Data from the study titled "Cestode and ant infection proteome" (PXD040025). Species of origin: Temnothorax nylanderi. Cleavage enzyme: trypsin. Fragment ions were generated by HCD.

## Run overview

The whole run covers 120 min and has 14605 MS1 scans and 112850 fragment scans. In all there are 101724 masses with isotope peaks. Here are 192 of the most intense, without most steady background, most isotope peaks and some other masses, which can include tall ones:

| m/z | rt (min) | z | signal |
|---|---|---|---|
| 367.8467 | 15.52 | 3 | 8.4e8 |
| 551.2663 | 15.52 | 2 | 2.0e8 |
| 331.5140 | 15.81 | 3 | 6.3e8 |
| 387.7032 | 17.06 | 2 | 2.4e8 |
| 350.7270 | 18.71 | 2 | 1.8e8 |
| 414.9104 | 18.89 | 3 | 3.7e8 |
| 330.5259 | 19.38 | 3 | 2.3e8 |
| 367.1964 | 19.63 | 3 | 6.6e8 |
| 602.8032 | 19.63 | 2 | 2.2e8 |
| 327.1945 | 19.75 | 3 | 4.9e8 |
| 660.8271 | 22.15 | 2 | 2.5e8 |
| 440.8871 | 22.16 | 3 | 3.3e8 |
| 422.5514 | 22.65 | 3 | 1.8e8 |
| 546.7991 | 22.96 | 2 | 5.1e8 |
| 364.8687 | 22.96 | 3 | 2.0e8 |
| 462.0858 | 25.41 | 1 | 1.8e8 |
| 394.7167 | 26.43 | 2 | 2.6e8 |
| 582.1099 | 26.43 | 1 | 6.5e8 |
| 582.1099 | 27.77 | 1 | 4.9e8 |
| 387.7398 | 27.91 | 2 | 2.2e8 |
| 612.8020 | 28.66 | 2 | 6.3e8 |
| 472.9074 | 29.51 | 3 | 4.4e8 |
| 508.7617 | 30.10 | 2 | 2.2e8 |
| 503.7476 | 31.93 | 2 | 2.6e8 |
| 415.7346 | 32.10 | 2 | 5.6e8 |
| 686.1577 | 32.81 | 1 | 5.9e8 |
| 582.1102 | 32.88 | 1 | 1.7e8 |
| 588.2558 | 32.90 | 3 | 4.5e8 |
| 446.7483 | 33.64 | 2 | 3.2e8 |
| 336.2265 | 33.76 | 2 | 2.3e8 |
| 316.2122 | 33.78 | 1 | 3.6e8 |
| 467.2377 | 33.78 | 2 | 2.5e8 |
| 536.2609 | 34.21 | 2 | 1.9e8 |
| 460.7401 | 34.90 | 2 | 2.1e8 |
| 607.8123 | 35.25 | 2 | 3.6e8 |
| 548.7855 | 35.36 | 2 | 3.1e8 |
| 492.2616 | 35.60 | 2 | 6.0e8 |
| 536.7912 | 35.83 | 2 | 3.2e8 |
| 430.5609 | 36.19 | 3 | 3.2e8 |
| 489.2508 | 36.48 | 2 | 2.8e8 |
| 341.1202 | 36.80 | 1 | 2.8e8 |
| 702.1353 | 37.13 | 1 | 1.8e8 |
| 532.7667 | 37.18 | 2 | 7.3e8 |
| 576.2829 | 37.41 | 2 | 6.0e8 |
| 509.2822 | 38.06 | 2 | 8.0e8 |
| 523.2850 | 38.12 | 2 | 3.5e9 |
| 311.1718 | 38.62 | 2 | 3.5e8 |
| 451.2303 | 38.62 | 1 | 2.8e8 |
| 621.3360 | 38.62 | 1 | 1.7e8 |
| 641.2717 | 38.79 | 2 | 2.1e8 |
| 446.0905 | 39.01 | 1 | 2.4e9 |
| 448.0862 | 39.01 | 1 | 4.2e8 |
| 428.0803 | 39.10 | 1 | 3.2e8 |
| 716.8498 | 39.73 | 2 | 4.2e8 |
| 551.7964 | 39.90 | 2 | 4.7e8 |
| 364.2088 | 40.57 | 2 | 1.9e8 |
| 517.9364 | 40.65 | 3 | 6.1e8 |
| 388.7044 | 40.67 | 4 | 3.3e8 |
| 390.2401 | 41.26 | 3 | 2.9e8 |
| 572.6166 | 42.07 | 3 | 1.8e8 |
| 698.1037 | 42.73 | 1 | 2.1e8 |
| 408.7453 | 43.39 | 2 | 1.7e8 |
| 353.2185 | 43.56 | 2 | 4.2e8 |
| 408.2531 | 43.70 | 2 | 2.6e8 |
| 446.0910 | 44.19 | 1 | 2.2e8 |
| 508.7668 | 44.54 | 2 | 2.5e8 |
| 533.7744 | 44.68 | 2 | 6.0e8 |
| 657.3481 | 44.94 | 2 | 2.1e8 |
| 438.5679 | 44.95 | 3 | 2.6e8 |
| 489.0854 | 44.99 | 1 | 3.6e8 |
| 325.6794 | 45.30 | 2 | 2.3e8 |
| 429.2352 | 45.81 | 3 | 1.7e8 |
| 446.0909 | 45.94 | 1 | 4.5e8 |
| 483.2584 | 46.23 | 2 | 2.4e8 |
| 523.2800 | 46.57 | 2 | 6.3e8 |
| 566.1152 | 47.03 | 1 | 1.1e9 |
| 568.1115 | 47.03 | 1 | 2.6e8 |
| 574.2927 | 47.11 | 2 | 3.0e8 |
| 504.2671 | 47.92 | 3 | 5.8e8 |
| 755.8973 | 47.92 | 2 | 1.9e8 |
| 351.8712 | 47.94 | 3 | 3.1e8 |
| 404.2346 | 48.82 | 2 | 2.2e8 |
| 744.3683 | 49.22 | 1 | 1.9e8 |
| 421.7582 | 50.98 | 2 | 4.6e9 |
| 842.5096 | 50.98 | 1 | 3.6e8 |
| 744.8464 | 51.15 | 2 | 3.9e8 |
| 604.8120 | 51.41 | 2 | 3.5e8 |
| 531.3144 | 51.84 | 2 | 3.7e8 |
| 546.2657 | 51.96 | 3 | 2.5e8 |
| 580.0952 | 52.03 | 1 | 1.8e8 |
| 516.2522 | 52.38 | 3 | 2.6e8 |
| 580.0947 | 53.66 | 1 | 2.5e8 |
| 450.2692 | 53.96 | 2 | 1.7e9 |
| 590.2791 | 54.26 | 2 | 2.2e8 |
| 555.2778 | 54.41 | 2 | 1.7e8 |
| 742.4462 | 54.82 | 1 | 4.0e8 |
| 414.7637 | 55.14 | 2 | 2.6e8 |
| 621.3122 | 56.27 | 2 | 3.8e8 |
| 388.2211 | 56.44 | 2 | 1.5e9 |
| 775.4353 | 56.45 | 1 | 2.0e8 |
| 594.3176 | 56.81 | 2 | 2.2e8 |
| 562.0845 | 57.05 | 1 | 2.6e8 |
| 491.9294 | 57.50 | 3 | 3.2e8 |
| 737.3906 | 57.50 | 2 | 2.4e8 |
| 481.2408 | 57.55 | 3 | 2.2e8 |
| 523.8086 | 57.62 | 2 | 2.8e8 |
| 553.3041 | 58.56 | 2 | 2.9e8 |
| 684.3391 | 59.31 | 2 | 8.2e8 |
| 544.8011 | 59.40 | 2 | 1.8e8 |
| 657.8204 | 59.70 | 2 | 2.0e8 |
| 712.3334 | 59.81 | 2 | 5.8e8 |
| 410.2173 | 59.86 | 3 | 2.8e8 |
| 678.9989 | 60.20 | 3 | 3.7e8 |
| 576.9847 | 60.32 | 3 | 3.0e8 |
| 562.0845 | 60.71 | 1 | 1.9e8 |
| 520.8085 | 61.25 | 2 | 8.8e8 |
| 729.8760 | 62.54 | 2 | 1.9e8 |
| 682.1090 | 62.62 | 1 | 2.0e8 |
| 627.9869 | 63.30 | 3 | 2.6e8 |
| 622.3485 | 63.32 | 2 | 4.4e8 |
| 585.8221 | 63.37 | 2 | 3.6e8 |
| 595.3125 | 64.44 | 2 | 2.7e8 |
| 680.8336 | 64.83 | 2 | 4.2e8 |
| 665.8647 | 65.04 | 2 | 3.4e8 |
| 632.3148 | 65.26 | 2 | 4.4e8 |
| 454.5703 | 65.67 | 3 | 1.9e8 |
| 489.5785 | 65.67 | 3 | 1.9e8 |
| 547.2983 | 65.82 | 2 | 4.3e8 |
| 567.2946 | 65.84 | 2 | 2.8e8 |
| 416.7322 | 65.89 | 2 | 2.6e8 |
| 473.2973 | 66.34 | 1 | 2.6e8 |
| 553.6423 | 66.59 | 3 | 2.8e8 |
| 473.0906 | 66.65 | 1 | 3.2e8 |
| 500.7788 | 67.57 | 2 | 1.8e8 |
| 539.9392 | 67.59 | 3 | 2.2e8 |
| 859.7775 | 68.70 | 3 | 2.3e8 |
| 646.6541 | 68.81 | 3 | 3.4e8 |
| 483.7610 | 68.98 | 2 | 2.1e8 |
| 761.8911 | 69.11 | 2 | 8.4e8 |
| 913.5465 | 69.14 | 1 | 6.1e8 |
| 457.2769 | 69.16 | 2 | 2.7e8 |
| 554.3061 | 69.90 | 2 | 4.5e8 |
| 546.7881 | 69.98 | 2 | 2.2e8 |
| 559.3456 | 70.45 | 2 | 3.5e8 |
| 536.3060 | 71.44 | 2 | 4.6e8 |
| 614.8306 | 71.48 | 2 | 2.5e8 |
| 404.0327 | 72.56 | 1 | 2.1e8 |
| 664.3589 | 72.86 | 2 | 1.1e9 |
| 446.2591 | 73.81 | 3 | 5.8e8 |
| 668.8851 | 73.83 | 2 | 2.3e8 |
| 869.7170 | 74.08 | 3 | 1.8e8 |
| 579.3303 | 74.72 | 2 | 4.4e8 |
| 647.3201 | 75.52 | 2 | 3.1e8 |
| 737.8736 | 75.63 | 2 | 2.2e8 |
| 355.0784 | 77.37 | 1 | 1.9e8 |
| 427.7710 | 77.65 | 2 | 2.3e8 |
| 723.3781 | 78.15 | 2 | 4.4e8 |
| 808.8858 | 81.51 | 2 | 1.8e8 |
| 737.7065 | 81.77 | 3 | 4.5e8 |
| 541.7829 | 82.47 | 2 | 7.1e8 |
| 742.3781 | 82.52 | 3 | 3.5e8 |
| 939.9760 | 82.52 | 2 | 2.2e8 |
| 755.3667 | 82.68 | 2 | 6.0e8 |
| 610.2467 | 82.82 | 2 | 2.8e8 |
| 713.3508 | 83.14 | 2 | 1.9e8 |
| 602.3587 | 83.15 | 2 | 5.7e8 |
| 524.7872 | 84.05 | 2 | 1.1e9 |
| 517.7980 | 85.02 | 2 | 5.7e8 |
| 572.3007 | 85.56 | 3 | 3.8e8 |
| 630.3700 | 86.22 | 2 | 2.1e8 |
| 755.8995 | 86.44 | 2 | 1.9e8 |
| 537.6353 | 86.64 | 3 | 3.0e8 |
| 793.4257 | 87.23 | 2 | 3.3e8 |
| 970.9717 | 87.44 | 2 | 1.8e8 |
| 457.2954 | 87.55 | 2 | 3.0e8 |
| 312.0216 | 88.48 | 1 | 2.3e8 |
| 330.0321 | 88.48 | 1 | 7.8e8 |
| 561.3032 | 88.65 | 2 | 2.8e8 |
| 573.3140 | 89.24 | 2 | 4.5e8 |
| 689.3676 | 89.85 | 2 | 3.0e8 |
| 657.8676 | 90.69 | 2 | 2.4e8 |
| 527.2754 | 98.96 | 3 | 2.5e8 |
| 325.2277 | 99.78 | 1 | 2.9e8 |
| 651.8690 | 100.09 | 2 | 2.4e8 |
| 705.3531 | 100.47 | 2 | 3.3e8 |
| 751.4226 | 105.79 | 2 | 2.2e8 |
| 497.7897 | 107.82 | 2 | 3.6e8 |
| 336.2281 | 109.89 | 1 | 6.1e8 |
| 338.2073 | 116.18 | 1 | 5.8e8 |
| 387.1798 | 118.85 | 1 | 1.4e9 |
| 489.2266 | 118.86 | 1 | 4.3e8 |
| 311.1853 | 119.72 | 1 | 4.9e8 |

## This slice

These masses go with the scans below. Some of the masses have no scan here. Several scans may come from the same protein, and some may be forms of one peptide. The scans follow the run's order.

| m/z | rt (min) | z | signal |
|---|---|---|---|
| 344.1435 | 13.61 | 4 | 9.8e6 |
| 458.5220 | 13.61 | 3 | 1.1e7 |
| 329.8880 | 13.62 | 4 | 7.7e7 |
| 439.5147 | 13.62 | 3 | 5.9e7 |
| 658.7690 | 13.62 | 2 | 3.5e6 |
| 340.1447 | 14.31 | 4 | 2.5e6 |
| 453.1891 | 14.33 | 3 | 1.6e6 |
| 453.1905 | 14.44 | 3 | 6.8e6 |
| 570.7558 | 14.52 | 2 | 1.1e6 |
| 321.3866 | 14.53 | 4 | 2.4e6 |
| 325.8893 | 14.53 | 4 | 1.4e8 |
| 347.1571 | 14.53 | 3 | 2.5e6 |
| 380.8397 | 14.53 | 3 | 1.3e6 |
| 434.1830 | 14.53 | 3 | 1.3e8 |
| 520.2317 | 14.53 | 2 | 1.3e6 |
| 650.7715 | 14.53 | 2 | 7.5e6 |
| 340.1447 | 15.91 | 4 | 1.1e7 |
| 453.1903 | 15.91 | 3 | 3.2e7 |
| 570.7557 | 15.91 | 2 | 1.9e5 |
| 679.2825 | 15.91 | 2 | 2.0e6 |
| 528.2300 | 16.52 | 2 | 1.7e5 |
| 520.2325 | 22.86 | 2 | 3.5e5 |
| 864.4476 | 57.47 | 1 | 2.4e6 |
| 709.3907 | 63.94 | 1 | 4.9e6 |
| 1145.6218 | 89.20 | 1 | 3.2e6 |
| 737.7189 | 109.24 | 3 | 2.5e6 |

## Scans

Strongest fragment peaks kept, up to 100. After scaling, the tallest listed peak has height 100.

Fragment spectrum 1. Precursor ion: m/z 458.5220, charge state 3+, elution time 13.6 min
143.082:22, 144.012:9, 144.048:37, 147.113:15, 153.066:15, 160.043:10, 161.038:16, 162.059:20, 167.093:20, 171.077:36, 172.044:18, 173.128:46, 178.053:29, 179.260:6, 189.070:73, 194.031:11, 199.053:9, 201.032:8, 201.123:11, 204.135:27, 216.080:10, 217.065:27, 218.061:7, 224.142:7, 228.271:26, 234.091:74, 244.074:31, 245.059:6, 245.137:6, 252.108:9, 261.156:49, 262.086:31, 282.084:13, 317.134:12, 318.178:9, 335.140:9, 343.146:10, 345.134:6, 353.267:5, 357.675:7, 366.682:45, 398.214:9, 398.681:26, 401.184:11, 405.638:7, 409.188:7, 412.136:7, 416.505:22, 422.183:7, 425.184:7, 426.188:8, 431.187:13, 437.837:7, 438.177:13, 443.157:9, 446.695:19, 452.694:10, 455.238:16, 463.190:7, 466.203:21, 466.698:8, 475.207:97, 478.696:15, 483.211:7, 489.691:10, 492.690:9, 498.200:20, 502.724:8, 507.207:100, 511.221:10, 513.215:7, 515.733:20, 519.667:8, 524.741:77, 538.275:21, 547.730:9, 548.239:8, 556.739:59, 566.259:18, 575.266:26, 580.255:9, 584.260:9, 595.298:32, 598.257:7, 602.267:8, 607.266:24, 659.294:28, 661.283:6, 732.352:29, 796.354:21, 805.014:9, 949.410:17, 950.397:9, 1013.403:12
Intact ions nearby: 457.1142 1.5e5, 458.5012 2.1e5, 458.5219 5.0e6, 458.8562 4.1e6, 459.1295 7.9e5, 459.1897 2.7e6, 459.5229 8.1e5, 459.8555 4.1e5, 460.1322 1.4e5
Peptide call: C(cam)TVGC(cam)HGM(ox)H(cam)GGK
Confidence: moderate, 70%
Lower-ranked matches: n/a
Assignments:
147.11 → y(1)
204.14 → y(2)
234.09 → a(2)
244.07 → b(2)-18
261.16 → y(3)
262.09 → b(2)
343.15 → b(3)-18
366.68 → y(7)-64^2
398.68 → y(7)^2
446.70 → y(8)-64^2
455.24 → y(4)
475.21 → y(9)-64^2
478.70 → y(8)^2
507.21 → y(9)^2
524.74 → y(10)-64^2
538.28 → y(5)-64
556.74 → y(10)^2
575.27 → y(11)-64^2
595.30 → y(6)-64
598.26 → y(11)-18^2
602.27 → y(5)
607.27 → y(11)^2
659.29 → y(6)
732.35 → y(7)-64
796.35 → y(7)
949.41 → y(9)-64
1013.40 → y(9)

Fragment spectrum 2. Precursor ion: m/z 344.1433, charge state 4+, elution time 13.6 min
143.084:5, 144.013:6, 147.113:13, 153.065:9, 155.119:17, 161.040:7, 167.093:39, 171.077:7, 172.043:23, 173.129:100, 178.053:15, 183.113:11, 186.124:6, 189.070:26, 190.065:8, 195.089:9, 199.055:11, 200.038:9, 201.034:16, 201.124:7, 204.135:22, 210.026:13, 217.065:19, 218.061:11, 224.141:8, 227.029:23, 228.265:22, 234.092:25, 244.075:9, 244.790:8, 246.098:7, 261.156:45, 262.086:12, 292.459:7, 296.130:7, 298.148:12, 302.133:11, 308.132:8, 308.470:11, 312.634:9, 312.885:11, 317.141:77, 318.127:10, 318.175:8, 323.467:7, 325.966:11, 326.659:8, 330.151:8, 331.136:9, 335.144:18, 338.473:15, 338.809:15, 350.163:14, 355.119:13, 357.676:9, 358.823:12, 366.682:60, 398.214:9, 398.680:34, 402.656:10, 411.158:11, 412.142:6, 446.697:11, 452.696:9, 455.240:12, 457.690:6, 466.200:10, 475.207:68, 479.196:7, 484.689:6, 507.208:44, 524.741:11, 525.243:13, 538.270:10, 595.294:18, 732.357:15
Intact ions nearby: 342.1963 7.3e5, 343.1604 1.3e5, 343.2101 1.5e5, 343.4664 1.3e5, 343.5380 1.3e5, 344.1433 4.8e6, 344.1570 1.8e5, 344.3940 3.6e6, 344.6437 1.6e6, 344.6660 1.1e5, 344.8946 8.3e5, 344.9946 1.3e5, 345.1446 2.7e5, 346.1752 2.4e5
Peptide call: C(cam)TVGC(cam)HGM(ox)H(cam)GGK
Confidence: moderate, 65%
Lower-ranked matches: C(cam)TVGC(cam)H(cam)GM(ox)HGGK - very low, 5%
Same sequence; the site is what is uncertain.
Assignments, taking the likeliest candidate:
147.11 → y(1)
186.12 → y(2)-18
204.14 → y(2)
234.09 → a(2)
244.08 → b(2)-18
261.16 → y(3)
262.09 → b(2)
330.15 → y(6)^2
338.47 → y(9)^3
338.81 → y(9)^3 M+1
366.68 → y(7)-64^2
398.68 → y(7)^2
455.24 → y(4)
475.21 → y(9)-64^2
507.21 → y(9)^2
538.27 → y(5)-64
595.29 → y(6)-64
732.36 → y(7)-64

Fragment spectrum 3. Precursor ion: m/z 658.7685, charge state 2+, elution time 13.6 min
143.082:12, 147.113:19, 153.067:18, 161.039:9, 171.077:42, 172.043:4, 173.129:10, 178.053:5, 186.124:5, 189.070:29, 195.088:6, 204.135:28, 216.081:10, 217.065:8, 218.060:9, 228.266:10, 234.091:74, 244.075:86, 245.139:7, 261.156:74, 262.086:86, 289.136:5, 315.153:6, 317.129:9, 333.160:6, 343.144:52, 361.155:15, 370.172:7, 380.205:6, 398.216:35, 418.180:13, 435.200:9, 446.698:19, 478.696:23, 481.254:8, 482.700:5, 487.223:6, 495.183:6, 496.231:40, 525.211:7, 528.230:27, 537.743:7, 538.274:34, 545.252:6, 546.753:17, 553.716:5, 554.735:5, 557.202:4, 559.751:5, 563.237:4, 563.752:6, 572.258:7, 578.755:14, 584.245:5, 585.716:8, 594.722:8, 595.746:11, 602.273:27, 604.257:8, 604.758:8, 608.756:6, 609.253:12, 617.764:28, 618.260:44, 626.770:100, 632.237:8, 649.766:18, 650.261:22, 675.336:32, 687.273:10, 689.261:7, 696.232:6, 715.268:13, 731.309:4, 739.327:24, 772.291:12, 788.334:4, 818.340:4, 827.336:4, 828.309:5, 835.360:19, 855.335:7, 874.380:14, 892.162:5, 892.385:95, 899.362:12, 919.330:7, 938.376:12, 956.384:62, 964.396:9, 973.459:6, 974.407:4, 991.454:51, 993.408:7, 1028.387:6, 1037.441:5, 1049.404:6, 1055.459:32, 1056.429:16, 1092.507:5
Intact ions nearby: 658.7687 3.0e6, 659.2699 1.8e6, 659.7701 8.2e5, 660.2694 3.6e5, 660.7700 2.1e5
Peptide call: C(cam)TVGC(cam)HGM(ox)HGGK
Confidence: very high, 99%
Lower-ranked matches: n/a
Assignments:
147.11 → y(1)
186.12 → y(2)-18
195.09 → internal HG
204.14 → y(2)
218.06 → internal GC(cam)
234.09 → a(2)
244.08 → b(2)-18
261.16 → y(3)
262.09 → b(2)
317.13 → internal VGC(cam)
333.16 → a(3)
343.14 → b(3)-18
361.16 → b(3)
370.17 → y(7)^2
380.21 → y(4)-18
398.22 → y(4)
418.18 → b(4)
446.70 → y(9)-64^2
478.70 → y(9)^2
481.25 → y(5)-64
496.23 → y(10)-64^2
528.23 → y(10)^2
538.27 → y(6)-64
545.25 → y(5)
546.75 → y(11)-64^2
557.20 → b(10)^2
578.76 → y(11)^2
585.72 → b(11)^2
602.27 → y(6)
626.77 → parent-64^2
649.77 → parent-18^2
650.26 → parent-17^2
675.34 → y(7)-64
687.27 → a(6)
715.27 → b(6)
739.33 → y(7)
772.29 → b(7)
835.36 → y(8)-64
892.39 → y(9)-64
899.36 → y(8)
919.33 → b(8)
956.38 → y(9)
991.45 → y(10)-64
1049.40 → b(10)-64
1055.46 → y(10)
1092.51 → y(11)-64

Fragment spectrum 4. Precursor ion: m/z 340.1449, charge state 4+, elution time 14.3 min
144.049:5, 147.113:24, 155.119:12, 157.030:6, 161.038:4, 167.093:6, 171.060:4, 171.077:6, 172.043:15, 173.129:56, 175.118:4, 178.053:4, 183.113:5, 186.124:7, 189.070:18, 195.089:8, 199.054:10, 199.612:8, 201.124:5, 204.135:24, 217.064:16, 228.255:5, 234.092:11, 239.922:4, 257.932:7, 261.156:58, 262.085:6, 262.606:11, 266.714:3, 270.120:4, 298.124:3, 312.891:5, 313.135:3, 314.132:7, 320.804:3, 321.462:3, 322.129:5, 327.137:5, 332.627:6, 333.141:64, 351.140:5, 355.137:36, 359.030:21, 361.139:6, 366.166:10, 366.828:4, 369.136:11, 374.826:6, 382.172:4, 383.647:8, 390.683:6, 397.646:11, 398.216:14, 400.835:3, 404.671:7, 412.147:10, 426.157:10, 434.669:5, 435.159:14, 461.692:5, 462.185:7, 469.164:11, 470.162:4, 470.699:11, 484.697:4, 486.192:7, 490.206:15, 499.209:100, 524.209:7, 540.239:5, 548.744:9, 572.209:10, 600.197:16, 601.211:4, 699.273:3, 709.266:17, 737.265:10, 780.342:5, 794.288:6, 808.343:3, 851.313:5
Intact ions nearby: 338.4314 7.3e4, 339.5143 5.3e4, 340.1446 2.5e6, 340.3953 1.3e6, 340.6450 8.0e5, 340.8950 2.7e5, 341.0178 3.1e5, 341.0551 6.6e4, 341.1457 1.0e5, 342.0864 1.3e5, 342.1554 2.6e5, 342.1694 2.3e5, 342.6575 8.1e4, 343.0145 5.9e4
Relative to scan 3, the neutral mass is about 41.03 Da heavier. The peaks in common include scan 3's b(2), y(1), y(2), y(3) and y(4). Moved by the same mass, divided by the ion's charge: scan 3's y(7)^2 to 390.68, y(9)^2 to 499.21, y(10)^2 to 548.74.
Peptide call: C(cam)TVGC(cam)H(cam)GMHGGK
Confidence: moderate, 65%
Lower-ranked matches: C(cam)TVGC(cam)HGM(cam)HGGK - very low, 5%
Same sequence; the site is what is uncertain.
Assignments, taking the likeliest candidate:
147.11 → y(1)
167.09 → internal HG-28
173.13 → internal TV-28
183.11 → internal TV-18
186.12 → y(2)-18
189.07 → internal GM
195.09 → internal HG
199.61 → y(4)^2
201.12 → internal TV
204.14 → y(2)
234.09 → a(2)
261.16 → y(3)
262.09 → b(2)
314.13 → y(8)^3
333.14 → y(9)^3
366.17 → y(10)^3
382.17 → y(7)-17^2
390.68 → y(7)^2
398.22 → y(4)
462.19 → y(8)-17^2
469.16 → internal GC(cam)H(cam)G
470.70 → y(8)^2
499.21 → y(9)^2
548.74 → y(10)^2

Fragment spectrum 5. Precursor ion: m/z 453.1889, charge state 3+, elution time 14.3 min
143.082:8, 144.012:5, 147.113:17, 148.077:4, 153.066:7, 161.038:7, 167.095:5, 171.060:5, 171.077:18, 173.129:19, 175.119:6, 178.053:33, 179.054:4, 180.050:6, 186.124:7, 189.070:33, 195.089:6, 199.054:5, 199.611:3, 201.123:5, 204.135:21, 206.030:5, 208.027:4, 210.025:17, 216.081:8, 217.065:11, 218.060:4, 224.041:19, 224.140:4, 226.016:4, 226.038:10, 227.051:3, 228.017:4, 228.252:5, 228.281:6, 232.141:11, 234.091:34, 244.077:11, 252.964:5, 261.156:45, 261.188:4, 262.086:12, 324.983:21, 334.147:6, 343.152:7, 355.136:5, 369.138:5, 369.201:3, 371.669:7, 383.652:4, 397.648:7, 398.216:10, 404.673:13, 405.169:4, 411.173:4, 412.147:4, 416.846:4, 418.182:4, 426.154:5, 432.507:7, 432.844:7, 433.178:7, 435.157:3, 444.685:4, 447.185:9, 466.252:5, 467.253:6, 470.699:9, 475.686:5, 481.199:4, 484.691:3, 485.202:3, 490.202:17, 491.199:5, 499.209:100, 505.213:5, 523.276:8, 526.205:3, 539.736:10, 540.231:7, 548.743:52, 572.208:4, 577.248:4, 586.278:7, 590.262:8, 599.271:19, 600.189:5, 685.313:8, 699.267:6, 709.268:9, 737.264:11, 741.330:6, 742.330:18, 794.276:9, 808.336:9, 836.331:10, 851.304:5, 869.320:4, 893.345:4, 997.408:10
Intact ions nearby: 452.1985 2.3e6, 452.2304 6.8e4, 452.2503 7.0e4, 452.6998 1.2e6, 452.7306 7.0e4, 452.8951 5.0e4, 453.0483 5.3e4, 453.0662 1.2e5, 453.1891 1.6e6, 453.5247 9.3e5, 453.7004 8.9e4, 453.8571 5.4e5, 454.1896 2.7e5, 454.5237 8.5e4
Relative to scan 3, this peptide measures about 41.02 Da heavier. Shared peaks include scan 3's b(2), y(1), y(2), y(3) and y(4). Moved by the same mass, divided by the ion's charge: that scan's y(5) to 586.28 (y(6) here), y(9) to 997.41, y(9)^2 to 499.21, y(10)^2 to 548.74, y(11)^2 to 599.27.
Peptide call: C(cam)TVGC(cam)H(cam)GMHGGK
Confidence: moderate, 70%
Lower-ranked matches: n/a
Assignments:
147.11 → y(1)
186.12 → y(2)-18
199.61 → y(4)^2
204.14 → y(2)
234.09 → a(2)
244.08 → b(2)-18
261.16 → y(3)
262.09 → b(2)
398.22 → y(4)
447.19 → parent-18^3
470.70 → y(8)^2
499.21 → y(9)^2
540.23 → y(10)-17^2
548.74 → y(10)^2
586.28 → y(6)
590.26 → y(11)-18^2
599.27 → y(11)^2
997.41 → y(9)

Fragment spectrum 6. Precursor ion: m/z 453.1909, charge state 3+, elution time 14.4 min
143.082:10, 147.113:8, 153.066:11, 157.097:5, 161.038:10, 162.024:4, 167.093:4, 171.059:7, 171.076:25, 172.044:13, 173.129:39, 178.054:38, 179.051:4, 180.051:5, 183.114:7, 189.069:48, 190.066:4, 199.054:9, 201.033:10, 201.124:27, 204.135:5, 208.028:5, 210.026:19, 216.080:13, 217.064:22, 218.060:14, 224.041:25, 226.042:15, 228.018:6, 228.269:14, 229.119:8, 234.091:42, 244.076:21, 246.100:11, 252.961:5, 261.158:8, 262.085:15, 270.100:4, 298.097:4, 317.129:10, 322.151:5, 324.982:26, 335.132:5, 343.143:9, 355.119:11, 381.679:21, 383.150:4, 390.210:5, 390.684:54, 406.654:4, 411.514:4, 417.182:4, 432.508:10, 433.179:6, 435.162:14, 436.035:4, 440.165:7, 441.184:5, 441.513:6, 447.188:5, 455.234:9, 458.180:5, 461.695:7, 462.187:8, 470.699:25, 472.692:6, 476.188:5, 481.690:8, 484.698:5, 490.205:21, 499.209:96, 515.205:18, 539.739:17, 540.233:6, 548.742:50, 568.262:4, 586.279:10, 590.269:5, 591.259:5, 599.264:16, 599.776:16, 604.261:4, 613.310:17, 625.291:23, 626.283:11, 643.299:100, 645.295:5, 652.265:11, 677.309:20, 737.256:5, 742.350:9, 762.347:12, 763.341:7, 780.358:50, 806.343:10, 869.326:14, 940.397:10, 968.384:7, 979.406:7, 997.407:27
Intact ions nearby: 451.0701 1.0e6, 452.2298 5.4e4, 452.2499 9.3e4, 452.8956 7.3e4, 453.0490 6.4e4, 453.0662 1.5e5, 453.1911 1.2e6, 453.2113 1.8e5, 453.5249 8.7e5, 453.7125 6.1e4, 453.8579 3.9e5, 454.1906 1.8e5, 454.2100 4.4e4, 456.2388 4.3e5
Compared with scan 3, the neutral mass is about 41.03 Da heavier. Shared peaks include scan 3's b(2), y(1), y(2) and y(3). Shifted by that mass, divided by the ion's charge: that scan's y(5) to 586.28, y(6) to 643.30, y(7) to 780.36, y(7)^2 to 390.68, y(8) to 940.40.
Peptide call: C(cam)TVGC(cam)HGMH(cam)GGK
Confidence: high, 90%
Lower-ranked matches: n/a
Assignments:
147.11 → y(1)
157.10 → internal VG
173.13 → internal TV-28
183.11 → internal TV-18
189.07 → internal GM
190.07 → internal GC(cam)-28
201.12 → internal TV
204.14 → y(2)
218.06 → internal GC(cam)
234.09 → a(2)
244.08 → b(2)-18
261.16 → y(3)
262.09 → b(2)
270.10 → internal C(cam)H-28
298.10 → internal C(cam)H
317.13 → internal VGC(cam)
322.15 → y(6)^2
343.14 → b(3)-18
355.12 → internal GC(cam)H
383.15 → internal GMH(cam)
390.68 → y(7)^2
447.19 → parent-18^3
455.23 → y(4)
462.19 → y(8)-17^2
470.70 → y(8)^2
499.21 → y(9)^2
540.23 → y(10)-17^2
548.74 → y(10)^2
586.28 → y(5)
590.27 → y(11)-18^2
599.26 → y(11)^2
626.28 → y(6)-17
643.30 → y(6)
763.34 → y(7)-17
780.36 → y(7)
940.40 → y(8)
997.41 → y(9)

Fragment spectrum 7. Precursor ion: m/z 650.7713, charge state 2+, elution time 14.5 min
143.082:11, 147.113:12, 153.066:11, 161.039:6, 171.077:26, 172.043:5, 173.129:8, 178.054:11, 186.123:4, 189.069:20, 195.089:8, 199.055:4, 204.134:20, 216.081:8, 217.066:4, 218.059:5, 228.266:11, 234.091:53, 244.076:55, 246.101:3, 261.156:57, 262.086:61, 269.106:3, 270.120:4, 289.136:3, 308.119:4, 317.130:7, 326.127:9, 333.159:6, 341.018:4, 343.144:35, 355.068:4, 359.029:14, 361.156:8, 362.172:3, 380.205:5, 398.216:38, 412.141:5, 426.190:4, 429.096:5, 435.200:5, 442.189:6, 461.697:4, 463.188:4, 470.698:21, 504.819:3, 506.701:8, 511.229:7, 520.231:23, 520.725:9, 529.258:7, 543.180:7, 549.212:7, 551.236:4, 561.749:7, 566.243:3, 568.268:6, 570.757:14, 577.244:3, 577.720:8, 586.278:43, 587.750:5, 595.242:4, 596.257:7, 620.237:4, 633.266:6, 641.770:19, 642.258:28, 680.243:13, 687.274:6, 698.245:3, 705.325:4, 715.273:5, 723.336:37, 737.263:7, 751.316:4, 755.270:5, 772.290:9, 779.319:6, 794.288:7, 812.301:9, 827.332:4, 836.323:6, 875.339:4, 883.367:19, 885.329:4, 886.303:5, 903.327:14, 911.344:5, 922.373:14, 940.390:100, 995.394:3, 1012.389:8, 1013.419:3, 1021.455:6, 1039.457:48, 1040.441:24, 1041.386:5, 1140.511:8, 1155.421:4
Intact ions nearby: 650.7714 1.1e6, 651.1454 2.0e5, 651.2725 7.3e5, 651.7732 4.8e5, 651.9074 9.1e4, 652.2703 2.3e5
Relative to scan 6, the neutral mass is about 57.02 Da lighter. The peaks in common include scan 6's b(2), y(1), y(2) and y(3). Shifted by that mass, divided by the ion's charge: that scan's y(4) to 398.22, y(5) to 529.26, y(6) to 586.28, y(7) to 723.34, y(7)^2 to 362.17.
Peptide call: C(cam)TVGC(cam)HGMHGGK
Confidence: very high, 99%
Lower-ranked matches: n/a
Assignments:
147.11 → y(1)
186.12 → y(2)-18
189.07 → internal GM
195.09 → internal HG
204.13 → y(2)
218.06 → internal GC(cam)
234.09 → a(2)
244.08 → b(2)-18
261.16 → y(3)
262.09 → b(2)
269.11 → internal MH
317.13 → internal VGC(cam)
326.13 → internal HGM
333.16 → a(3)
343.14 → b(3)-18
361.16 → b(3)
362.17 → y(7)^2
380.21 → y(4)-18
398.22 → y(4)
412.14 → internal GC(cam)HG
442.19 → y(8)^2
463.19 → internal HGMH
470.70 → y(9)^2
520.23 → y(10)^2
529.26 → y(5)
549.21 → b(10)^2
561.75 → y(11)-18^2
570.76 → y(11)^2
577.72 → b(11)^2
586.28 → y(6)
641.77 → parent-18^2
642.26 → parent-17^2
687.27 → a(6)
715.27 → b(6)
723.34 → y(7)
772.29 → b(7)
875.34 → a(8)
883.37 → y(8)
903.33 → b(8)
940.39 → y(9)
1039.46 → y(10)
1140.51 → y(11)

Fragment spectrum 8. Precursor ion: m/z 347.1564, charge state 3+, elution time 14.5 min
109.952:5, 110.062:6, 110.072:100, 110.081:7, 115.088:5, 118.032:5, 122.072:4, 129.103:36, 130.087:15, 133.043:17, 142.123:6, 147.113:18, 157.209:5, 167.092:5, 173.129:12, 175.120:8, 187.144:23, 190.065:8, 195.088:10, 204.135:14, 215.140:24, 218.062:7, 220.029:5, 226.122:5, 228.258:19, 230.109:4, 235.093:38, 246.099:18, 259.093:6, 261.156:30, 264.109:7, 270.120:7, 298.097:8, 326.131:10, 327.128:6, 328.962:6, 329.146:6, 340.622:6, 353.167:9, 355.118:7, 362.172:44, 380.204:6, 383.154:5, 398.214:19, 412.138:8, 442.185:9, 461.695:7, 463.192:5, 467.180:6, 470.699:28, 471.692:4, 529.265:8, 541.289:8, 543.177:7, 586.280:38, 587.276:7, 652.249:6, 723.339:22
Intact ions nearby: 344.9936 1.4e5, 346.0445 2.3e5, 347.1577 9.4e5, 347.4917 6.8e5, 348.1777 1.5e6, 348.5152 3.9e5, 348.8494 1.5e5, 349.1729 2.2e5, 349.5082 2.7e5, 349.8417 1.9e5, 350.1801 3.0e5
Against scan 7, this peptide measures about 261.08 Da lighter. The two peak together, so the shorter may have broken off the longer in the ion source. The peaks in common include scan 7's y(3), y(4), y(5), y(6), y(7), y(7)^2, y(8)^2 and y(9)^2.
Peptide call: VGC(cam)HGMHGGK
Confidence: very high, 99%
Lower-ranked matches: n/a
Assignments:
110.07 → imm H
129.10 → a(2)
130.09 → y(1)-17
133.04 → imm C(cam)
147.11 → y(1)
167.09 → internal HG-28
190.07 → internal GC(cam)-28
195.09 → internal HG
204.14 → y(2)
218.06 → internal GC(cam)
261.16 → y(3)
298.10 → internal C(cam)H
326.13 → internal HGM
355.12 → internal GC(cam)H
362.17 → y(7)^2
380.20 → y(4)-18
383.15 → internal GMHG
398.21 → y(4)
412.14 → internal GC(cam)HG
442.19 → y(8)^2
463.19 → internal HGMH
470.70 → y(9)^2
529.27 → y(5)
586.28 → y(6)
723.34 → y(7)

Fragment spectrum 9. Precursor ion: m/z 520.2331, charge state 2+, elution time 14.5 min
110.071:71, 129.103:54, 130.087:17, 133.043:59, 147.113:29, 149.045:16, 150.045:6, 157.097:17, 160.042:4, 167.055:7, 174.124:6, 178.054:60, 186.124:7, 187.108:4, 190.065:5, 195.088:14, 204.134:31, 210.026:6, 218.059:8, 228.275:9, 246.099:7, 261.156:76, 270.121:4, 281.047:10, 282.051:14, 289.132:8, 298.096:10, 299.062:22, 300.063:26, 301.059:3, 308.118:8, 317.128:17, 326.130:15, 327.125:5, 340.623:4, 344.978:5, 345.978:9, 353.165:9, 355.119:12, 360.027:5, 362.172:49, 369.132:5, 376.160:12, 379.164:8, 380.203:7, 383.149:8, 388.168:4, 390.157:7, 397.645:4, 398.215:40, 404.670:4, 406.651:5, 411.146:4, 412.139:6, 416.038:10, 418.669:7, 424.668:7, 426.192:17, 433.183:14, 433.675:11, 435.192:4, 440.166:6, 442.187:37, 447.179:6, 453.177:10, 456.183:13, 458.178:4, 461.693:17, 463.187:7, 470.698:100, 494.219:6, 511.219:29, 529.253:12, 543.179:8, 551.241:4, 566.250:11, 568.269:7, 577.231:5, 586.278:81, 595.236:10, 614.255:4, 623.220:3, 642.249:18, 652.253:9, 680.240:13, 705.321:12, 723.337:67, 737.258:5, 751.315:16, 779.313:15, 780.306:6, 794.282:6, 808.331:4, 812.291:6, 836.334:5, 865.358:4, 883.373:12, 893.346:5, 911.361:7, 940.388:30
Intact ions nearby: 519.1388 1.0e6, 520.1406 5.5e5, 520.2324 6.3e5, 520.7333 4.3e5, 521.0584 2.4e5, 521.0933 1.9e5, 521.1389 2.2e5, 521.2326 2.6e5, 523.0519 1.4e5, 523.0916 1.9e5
The same neutral mass as scan 8, in a different charge state and at about the same time. Recurring here: scan 8's y(3), y(4), y(5), y(6), y(7), y(7)^2, y(8)^2 and y(9)^2.
Peptide call: VGC(cam)HGMHGGK
Confidence: very high, 99%
Lower-ranked matches: n/a
Assignments:
110.07 → imm H
129.10 → a(2)
130.09 → y(1)-17
133.04 → imm C(cam)
147.11 → y(1)
157.10 → b(2)
186.12 → y(2)-18
187.11 → y(2)-17
190.07 → internal GC(cam)-28
195.09 → internal HG
204.13 → y(2)
218.06 → internal GC(cam)
261.16 → y(3)
289.13 → a(3)
298.10 → internal C(cam)H
317.13 → b(3)
326.13 → internal HGM
355.12 → internal GC(cam)H
362.17 → y(7)^2
380.20 → y(4)-18
383.15 → internal GMHG
390.16 → b(7)^2
398.22 → y(4)
412.14 → internal GC(cam)HG
418.67 → b(8)^2
433.68 → y(8)-17^2
442.19 → y(8)^2
447.18 → b(9)^2
463.19 → internal HGMH
470.70 → y(9)^2
529.25 → y(5)
586.28 → y(6)
614.26 → a(6)
642.25 → b(6)
723.34 → y(7)
751.32 → a(7)
779.31 → b(7)
808.33 → a(8)
836.33 → b(8)
865.36 → a(9)
883.37 → y(8)
893.35 → b(9)
940.39 → y(9)

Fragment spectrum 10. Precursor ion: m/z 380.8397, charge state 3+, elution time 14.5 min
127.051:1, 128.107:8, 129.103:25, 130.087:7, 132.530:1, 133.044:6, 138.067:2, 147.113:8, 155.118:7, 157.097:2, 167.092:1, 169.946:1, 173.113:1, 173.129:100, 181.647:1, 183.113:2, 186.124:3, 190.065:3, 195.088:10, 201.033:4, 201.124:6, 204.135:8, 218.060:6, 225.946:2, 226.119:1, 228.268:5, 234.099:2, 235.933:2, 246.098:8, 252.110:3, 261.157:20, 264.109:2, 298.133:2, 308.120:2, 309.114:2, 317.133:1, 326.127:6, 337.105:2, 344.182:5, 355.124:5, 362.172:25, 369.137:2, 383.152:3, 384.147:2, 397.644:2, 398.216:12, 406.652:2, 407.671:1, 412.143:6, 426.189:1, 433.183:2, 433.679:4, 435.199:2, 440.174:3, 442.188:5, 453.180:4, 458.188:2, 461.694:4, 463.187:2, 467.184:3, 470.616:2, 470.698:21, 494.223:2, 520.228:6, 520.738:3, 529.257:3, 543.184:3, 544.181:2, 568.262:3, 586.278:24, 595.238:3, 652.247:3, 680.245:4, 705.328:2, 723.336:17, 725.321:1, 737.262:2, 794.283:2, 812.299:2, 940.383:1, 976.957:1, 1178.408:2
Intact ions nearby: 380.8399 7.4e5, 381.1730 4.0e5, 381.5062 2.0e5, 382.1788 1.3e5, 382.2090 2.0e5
Compared with scan 9, this peptide measures about 101.05 Da heavier. The two peak together, so the shorter may have broken off the longer in the ion source. Shared peaks include that scan's y(4), y(5), y(6), y(7), y(7)^2, y(8)^2, y(9) and y(9)^2.
Peptide call: TVGC(cam)HGMHGGK
Confidence: very high, 99%
Lower-ranked matches: n/a
Assignments:
129.10 → y(1)-18
130.09 → y(1)-17
133.04 → imm C(cam)
147.11 → y(1)
157.10 → internal VG
167.09 → internal HG-28
173.13 → a(2)
183.11 → b(2)-18
186.12 → y(2)-18
190.07 → internal GC(cam)-28
195.09 → internal HG
201.12 → b(2)
204.14 → y(2)
218.06 → internal GC(cam)
252.11 → internal HGG
261.16 → y(3)
326.13 → internal HGM
362.17 → y(7)^2
383.15 → internal GMHG
398.22 → y(4)
412.14 → internal GC(cam)HG
442.19 → y(8)^2
463.19 → internal HGMH
470.70 → y(9)^2
520.23 → y(10)^2
529.26 → y(5)
586.28 → y(6)
723.34 → y(7)
940.38 → y(9)

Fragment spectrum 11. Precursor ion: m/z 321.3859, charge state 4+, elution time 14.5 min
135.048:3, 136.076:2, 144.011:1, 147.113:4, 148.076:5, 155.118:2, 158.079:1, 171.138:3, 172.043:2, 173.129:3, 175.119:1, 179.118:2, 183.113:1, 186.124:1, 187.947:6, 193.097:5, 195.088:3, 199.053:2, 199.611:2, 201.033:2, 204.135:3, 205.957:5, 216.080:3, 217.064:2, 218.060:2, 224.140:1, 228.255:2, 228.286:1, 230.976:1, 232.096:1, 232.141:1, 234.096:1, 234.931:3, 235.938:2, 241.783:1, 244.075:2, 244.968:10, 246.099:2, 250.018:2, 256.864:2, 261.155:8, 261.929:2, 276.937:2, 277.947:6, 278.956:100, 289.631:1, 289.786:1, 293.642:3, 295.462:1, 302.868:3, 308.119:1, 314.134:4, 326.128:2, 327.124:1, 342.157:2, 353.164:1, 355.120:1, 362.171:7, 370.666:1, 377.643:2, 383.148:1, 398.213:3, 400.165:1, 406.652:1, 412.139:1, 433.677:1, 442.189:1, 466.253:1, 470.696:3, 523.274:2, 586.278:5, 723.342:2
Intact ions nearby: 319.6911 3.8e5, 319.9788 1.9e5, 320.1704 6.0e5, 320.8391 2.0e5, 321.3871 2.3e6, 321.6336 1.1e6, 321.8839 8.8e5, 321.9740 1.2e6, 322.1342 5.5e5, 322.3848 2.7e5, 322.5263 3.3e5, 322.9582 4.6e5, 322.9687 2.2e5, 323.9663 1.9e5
Against scan 7, the neutral mass is about 18.01 Da lighter. The peaks in common include scan 7's y(2), y(3), y(4), y(6), y(7), y(7)^2, y(8)^2 and y(9)^2. Shifted by that mass: that scan's b(2) to 244.08.
Peptide call: C(cam)T(-h2o)VGC(cam)HGMHGGK
Confidence: high, 90%
Lower-ranked matches: n/a
Assignments:
147.11 → y(1)
186.12 → y(2)-18
199.61 → y(4)^2
204.14 → y(2)
216.08 → a(2)
241.78 → y(7)^3
244.08 → b(2)
261.16 → y(3)
293.64 → y(6)^2
314.13 → y(9)^3
326.13 → internal HGM
355.12 → internal GC(cam)H
362.17 → y(7)^2
377.64 → b(7)^2
383.15 → internal GMHG
398.21 → y(4)
400.17 → b(4)
412.14 → internal GC(cam)HG
433.68 → y(8)-17^2
442.19 → y(8)^2
470.70 → y(9)^2
586.28 → y(6)
723.34 → y(7)

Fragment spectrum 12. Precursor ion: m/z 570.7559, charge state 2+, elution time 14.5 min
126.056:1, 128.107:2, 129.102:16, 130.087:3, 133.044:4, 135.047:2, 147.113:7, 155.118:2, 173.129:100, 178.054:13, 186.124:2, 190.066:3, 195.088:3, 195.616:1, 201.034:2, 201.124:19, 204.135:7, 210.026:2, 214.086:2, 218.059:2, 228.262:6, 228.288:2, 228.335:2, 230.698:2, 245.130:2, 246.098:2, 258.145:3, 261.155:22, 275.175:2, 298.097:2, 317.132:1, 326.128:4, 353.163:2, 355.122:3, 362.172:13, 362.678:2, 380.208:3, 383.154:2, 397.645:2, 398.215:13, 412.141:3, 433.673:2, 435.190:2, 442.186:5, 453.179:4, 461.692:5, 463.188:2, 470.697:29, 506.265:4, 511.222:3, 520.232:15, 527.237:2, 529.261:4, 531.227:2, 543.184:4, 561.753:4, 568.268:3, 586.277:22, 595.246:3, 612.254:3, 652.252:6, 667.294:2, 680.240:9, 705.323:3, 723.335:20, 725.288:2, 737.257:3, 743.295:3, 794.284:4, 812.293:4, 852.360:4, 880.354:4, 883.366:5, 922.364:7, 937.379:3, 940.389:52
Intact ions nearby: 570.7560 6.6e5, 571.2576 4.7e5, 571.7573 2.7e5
Same neutral mass as scan 10, in a different charge state and at about the same time. The peaks in common include scan 10's y(5), y(6), y(7), y(7)^2, y(8)^2, y(9), y(9)^2 and y(10)^2.
Peptide call: TVGC(cam)HGMHGGK
Confidence: very high, 99%
Lower-ranked matches: n/a
Assignments:
129.10 → y(1)-18
130.09 → y(1)-17
133.04 → imm C(cam)
147.11 → y(1)
173.13 → a(2)
186.12 → y(2)-18
190.07 → internal GC(cam)-28
195.09 → internal HG
201.12 → b(2)
204.14 → y(2)
218.06 → internal GC(cam)
258.15 → b(3)
261.16 → y(3)
298.10 → internal C(cam)H
326.13 → internal HGM
362.17 → y(7)^2
398.22 → y(4)
412.14 → internal GC(cam)HG
433.67 → y(8)-17^2
442.19 → y(8)^2
463.19 → internal HGMH
470.70 → y(9)^2
520.23 → y(10)^2
529.26 → y(5)
561.75 → parent-18^2
586.28 → y(6)
612.25 → b(6)
723.34 → y(7)
725.29 → b(7)-18
743.30 → b(7)
852.36 → a(8)
880.35 → b(8)
883.37 → y(8)
937.38 → b(9)
940.39 → y(9)

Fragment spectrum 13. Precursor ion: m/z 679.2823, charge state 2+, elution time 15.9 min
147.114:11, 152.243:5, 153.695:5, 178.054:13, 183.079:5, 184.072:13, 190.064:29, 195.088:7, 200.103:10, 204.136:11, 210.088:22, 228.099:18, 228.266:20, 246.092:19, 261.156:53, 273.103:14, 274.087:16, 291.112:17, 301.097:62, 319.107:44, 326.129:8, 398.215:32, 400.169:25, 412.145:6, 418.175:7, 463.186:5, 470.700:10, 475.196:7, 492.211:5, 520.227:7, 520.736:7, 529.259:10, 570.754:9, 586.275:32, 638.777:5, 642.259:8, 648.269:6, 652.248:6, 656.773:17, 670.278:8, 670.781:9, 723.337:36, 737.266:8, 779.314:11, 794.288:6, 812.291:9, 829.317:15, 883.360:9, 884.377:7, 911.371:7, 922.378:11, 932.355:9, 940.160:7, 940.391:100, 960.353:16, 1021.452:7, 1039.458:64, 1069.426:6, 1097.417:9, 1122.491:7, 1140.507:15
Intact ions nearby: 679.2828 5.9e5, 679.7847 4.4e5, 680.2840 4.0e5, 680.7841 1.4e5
The same neutral mass as scan 6, in a different charge state. A modification may sit on another residue here, which would move the fragments between the two sites. Shared peaks include that scan's y(1), y(2) and y(3).
Peptide call: (cam)-C(cam)TVGC(cam)HGMHGGK
Confidence: high, 90%
Lower-ranked matches: n/a
Assignments:
147.11 → y(1)
190.06 → a(1)
195.09 → internal HG
204.14 → y(2)
261.16 → y(3)
291.11 → a(2)
301.10 → b(2)-18
319.11 → b(2)
326.13 → internal HGM
398.22 → y(4)
400.17 → b(3)-18
418.18 → b(3)
463.19 → internal HGMH
470.70 → y(9)^2
475.20 → b(4)
520.23 → y(10)^2
529.26 → y(5)
570.75 → y(11)^2
586.28 → y(6)
670.28 → parent-18^2
670.78 → parent-17^2
723.34 → y(7)
829.32 → b(7)
883.36 → y(8)
932.36 → a(8)
940.39 → y(9)
960.35 → b(8)
1039.46 → y(10)
1097.42 → b(9)
1122.49 → y(11)-18
1140.51 → y(11)

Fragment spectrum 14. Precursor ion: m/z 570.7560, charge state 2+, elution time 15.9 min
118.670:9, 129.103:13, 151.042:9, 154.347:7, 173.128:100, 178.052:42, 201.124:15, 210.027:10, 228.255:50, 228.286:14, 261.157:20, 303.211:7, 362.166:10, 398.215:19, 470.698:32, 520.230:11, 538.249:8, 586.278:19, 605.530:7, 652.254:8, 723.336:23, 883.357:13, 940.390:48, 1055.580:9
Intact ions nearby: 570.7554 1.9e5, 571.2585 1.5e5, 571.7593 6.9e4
Same neutral mass as scan 10, at another charge. The peaks in common include that scan's b(2), y(3), y(4), y(6), y(7), y(9), y(9)^2 and y(10)^2.
Peptide call: TVGC(cam)HGMHGGK
Confidence: very high, 99%
Lower-ranked matches: n/a
Assignments:
129.10 → y(1)-18
173.13 → a(2)
201.12 → b(2)
261.16 → y(3)
398.22 → y(4)
470.70 → y(9)^2
520.23 → y(10)^2
586.28 → y(6)
723.34 → y(7)
883.36 → y(8)
940.39 → y(9)

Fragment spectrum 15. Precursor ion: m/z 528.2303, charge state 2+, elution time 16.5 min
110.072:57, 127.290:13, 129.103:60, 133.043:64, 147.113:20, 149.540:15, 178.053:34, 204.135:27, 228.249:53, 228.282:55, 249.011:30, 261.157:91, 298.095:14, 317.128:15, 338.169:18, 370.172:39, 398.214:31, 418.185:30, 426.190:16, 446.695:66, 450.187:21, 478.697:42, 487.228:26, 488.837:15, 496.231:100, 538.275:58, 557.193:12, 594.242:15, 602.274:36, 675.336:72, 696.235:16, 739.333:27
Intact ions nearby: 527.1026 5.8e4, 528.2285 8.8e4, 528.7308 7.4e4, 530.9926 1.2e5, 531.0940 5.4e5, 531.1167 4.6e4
Against scan 9, the neutral mass is about 15.99 Da heavier. Recurring here: scan 9's b(3), y(1), y(2), y(3) and y(4). Moved by the same mass, divided by the ion's charge: that scan's y(6) to 602.27, y(7) to 739.33, y(7)^2 to 370.17, y(8)^2 to 450.19, y(9)^2 to 478.70.
Peptide call: VGC(cam)HGM(ox)HGGK
Confidence: very high, 99%
Lower-ranked matches: n/a
Assignments:
110.07 → imm H
129.10 → a(2)
133.04 → imm C(cam)
147.11 → y(1)
204.14 → y(2)
261.16 → y(3)
317.13 → b(3)
338.17 → y(7)-64^2
370.17 → y(7)^2
398.21 → y(4)
418.19 → y(8)-64^2
446.70 → y(9)-64^2
450.19 → y(8)^2
478.70 → y(9)^2
496.23 → parent-64^2
538.28 → y(6)-64
602.27 → y(6)
675.34 → y(7)-64
739.33 → y(7)

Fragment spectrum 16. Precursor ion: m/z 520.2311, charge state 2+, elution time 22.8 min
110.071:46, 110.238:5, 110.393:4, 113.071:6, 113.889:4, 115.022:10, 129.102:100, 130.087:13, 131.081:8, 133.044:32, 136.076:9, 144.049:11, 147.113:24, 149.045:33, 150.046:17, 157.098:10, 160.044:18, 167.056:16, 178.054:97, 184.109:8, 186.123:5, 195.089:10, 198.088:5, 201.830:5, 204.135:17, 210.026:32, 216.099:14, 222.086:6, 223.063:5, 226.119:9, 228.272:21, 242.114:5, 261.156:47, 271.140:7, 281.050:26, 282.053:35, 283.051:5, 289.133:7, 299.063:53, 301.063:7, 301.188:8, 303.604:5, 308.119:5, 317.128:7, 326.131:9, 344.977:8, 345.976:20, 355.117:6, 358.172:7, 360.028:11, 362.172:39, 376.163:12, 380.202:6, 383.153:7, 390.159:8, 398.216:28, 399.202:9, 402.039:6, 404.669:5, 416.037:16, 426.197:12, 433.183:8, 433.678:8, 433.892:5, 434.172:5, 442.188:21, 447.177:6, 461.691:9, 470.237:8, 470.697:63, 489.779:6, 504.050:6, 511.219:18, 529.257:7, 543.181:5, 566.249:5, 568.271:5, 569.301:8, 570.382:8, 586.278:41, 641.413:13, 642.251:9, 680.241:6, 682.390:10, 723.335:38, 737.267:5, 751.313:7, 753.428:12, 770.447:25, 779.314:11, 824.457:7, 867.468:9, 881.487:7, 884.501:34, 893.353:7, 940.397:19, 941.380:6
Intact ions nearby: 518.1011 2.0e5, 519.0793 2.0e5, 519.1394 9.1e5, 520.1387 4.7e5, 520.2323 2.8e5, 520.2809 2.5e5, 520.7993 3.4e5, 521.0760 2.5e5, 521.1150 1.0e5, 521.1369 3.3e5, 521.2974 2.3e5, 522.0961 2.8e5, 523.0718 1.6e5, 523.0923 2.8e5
Same neutral mass as scan 8, in a different charge state, but 8 min later. Shared peaks include that scan's y(3), y(4), y(5), y(6), y(7), y(7)^2, y(8)^2 and y(9)^2.
Peptide call: VGC(cam)HGMHGGK
Confidence: very high, 99%
Lower-ranked matches: n/a
Assignments:
110.07 → imm H
129.10 → a(2)
130.09 → y(1)-17
133.04 → imm C(cam)
147.11 → y(1)
157.10 → b(2)
186.12 → y(2)-18
204.14 → y(2)
261.16 → y(3)
289.13 → a(3)
317.13 → b(3)
326.13 → internal HGM
355.12 → internal GC(cam)H
362.17 → y(7)^2
383.15 → internal GMHG
390.16 → b(7)^2
398.22 → y(4)
433.68 → y(8)-17^2
442.19 → y(8)^2
447.18 → b(9)^2
470.70 → y(9)^2
529.26 → y(5)
586.28 → y(6)
642.25 → b(6)
723.34 → y(7)
751.31 → a(7)
779.31 → b(7)
893.35 → b(9)
940.40 → y(9)

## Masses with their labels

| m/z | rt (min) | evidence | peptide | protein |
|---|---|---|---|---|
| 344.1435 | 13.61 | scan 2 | C(cam)TVGC(cam)HGM(ox)H(cam)GGK (uncertain) | Apolipophorins (A0A6J1PMU0), if the peptide is right |
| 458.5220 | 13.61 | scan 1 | C(cam)TVGC(cam)HGM(ox)H(cam)GGK (uncertain) | Apolipophorins (A0A6J1PMU0), if the peptide is right |
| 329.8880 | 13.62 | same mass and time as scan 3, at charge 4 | C(cam)TVGC(cam)HGM(ox)HGGK | Apolipophorins (A0A6J1PMU0) |
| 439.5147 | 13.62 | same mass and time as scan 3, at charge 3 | C(cam)TVGC(cam)HGM(ox)HGGK | Apolipophorins (A0A6J1PMU0) |
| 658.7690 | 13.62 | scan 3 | C(cam)TVGC(cam)HGM(ox)HGGK | Apolipophorins (A0A6J1PMU0) |
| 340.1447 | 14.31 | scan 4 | C(cam)TVGC(cam)H(cam)GMHGGK (uncertain) | Apolipophorins (A0A6J1PMU0), if the peptide is right |
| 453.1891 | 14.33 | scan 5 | C(cam)TVGC(cam)H(cam)GMHGGK (uncertain) | Apolipophorins (A0A6J1PMU0), if the peptide is right |
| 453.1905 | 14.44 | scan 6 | C(cam)TVGC(cam)HGMH(cam)GGK | Apolipophorins (A0A6J1PMU0) |
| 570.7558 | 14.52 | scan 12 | TVGC(cam)HGMHGGK | Apolipophorins (A0A6J1PMU0) |
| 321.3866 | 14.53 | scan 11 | C(cam)T(-h2o)VGC(cam)HGMHGGK | Apolipophorins (A0A6J1PMU0) |
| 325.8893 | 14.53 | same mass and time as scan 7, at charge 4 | C(cam)TVGC(cam)HGMHGGK | Apolipophorins (A0A6J1PMU0) |
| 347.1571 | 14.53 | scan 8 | VGC(cam)HGMHGGK | Apolipophorins (A0A6J1PMU0) |
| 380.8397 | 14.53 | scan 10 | TVGC(cam)HGMHGGK | Apolipophorins (A0A6J1PMU0) |
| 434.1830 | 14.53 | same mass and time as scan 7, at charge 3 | C(cam)TVGC(cam)HGMHGGK | Apolipophorins (A0A6J1PMU0) |
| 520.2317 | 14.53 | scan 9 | VGC(cam)HGMHGGK | Apolipophorins (A0A6J1PMU0) |
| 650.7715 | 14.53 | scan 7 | C(cam)TVGC(cam)HGMHGGK | Apolipophorins (A0A6J1PMU0) |
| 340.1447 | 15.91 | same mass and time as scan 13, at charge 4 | (cam)-C(cam)TVGC(cam)HGMHGGK | Apolipophorins (A0A6J1PMU0) |
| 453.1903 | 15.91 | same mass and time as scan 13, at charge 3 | (cam)-C(cam)TVGC(cam)HGMHGGK | Apolipophorins (A0A6J1PMU0) |
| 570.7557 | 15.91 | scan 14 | TVGC(cam)HGMHGGK | Apolipophorins (A0A6J1PMU0) |
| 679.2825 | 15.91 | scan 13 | (cam)-C(cam)TVGC(cam)HGMHGGK | Apolipophorins (A0A6J1PMU0) |
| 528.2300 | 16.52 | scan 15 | VGC(cam)HGM(ox)HGGK | Apolipophorins (A0A6J1PMU0) |
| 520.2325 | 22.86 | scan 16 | VGC(cam)HGMHGGK | Apolipophorins (A0A6J1PMU0) |
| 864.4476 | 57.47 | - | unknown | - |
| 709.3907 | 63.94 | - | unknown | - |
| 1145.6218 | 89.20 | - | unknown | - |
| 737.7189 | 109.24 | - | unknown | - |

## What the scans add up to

- Scans 3, 6, 7, 8, 9, 10, 11, 12, 13, 14, 15 and 16: 3 peptides of Apolipophorins (LOC112453878, A0A6J1PMU0, Temnothorax curvispinosus). These scans cover residues 26-37 of its 3383 residues. Scans 1, 2, 4 and 5 may belong here too.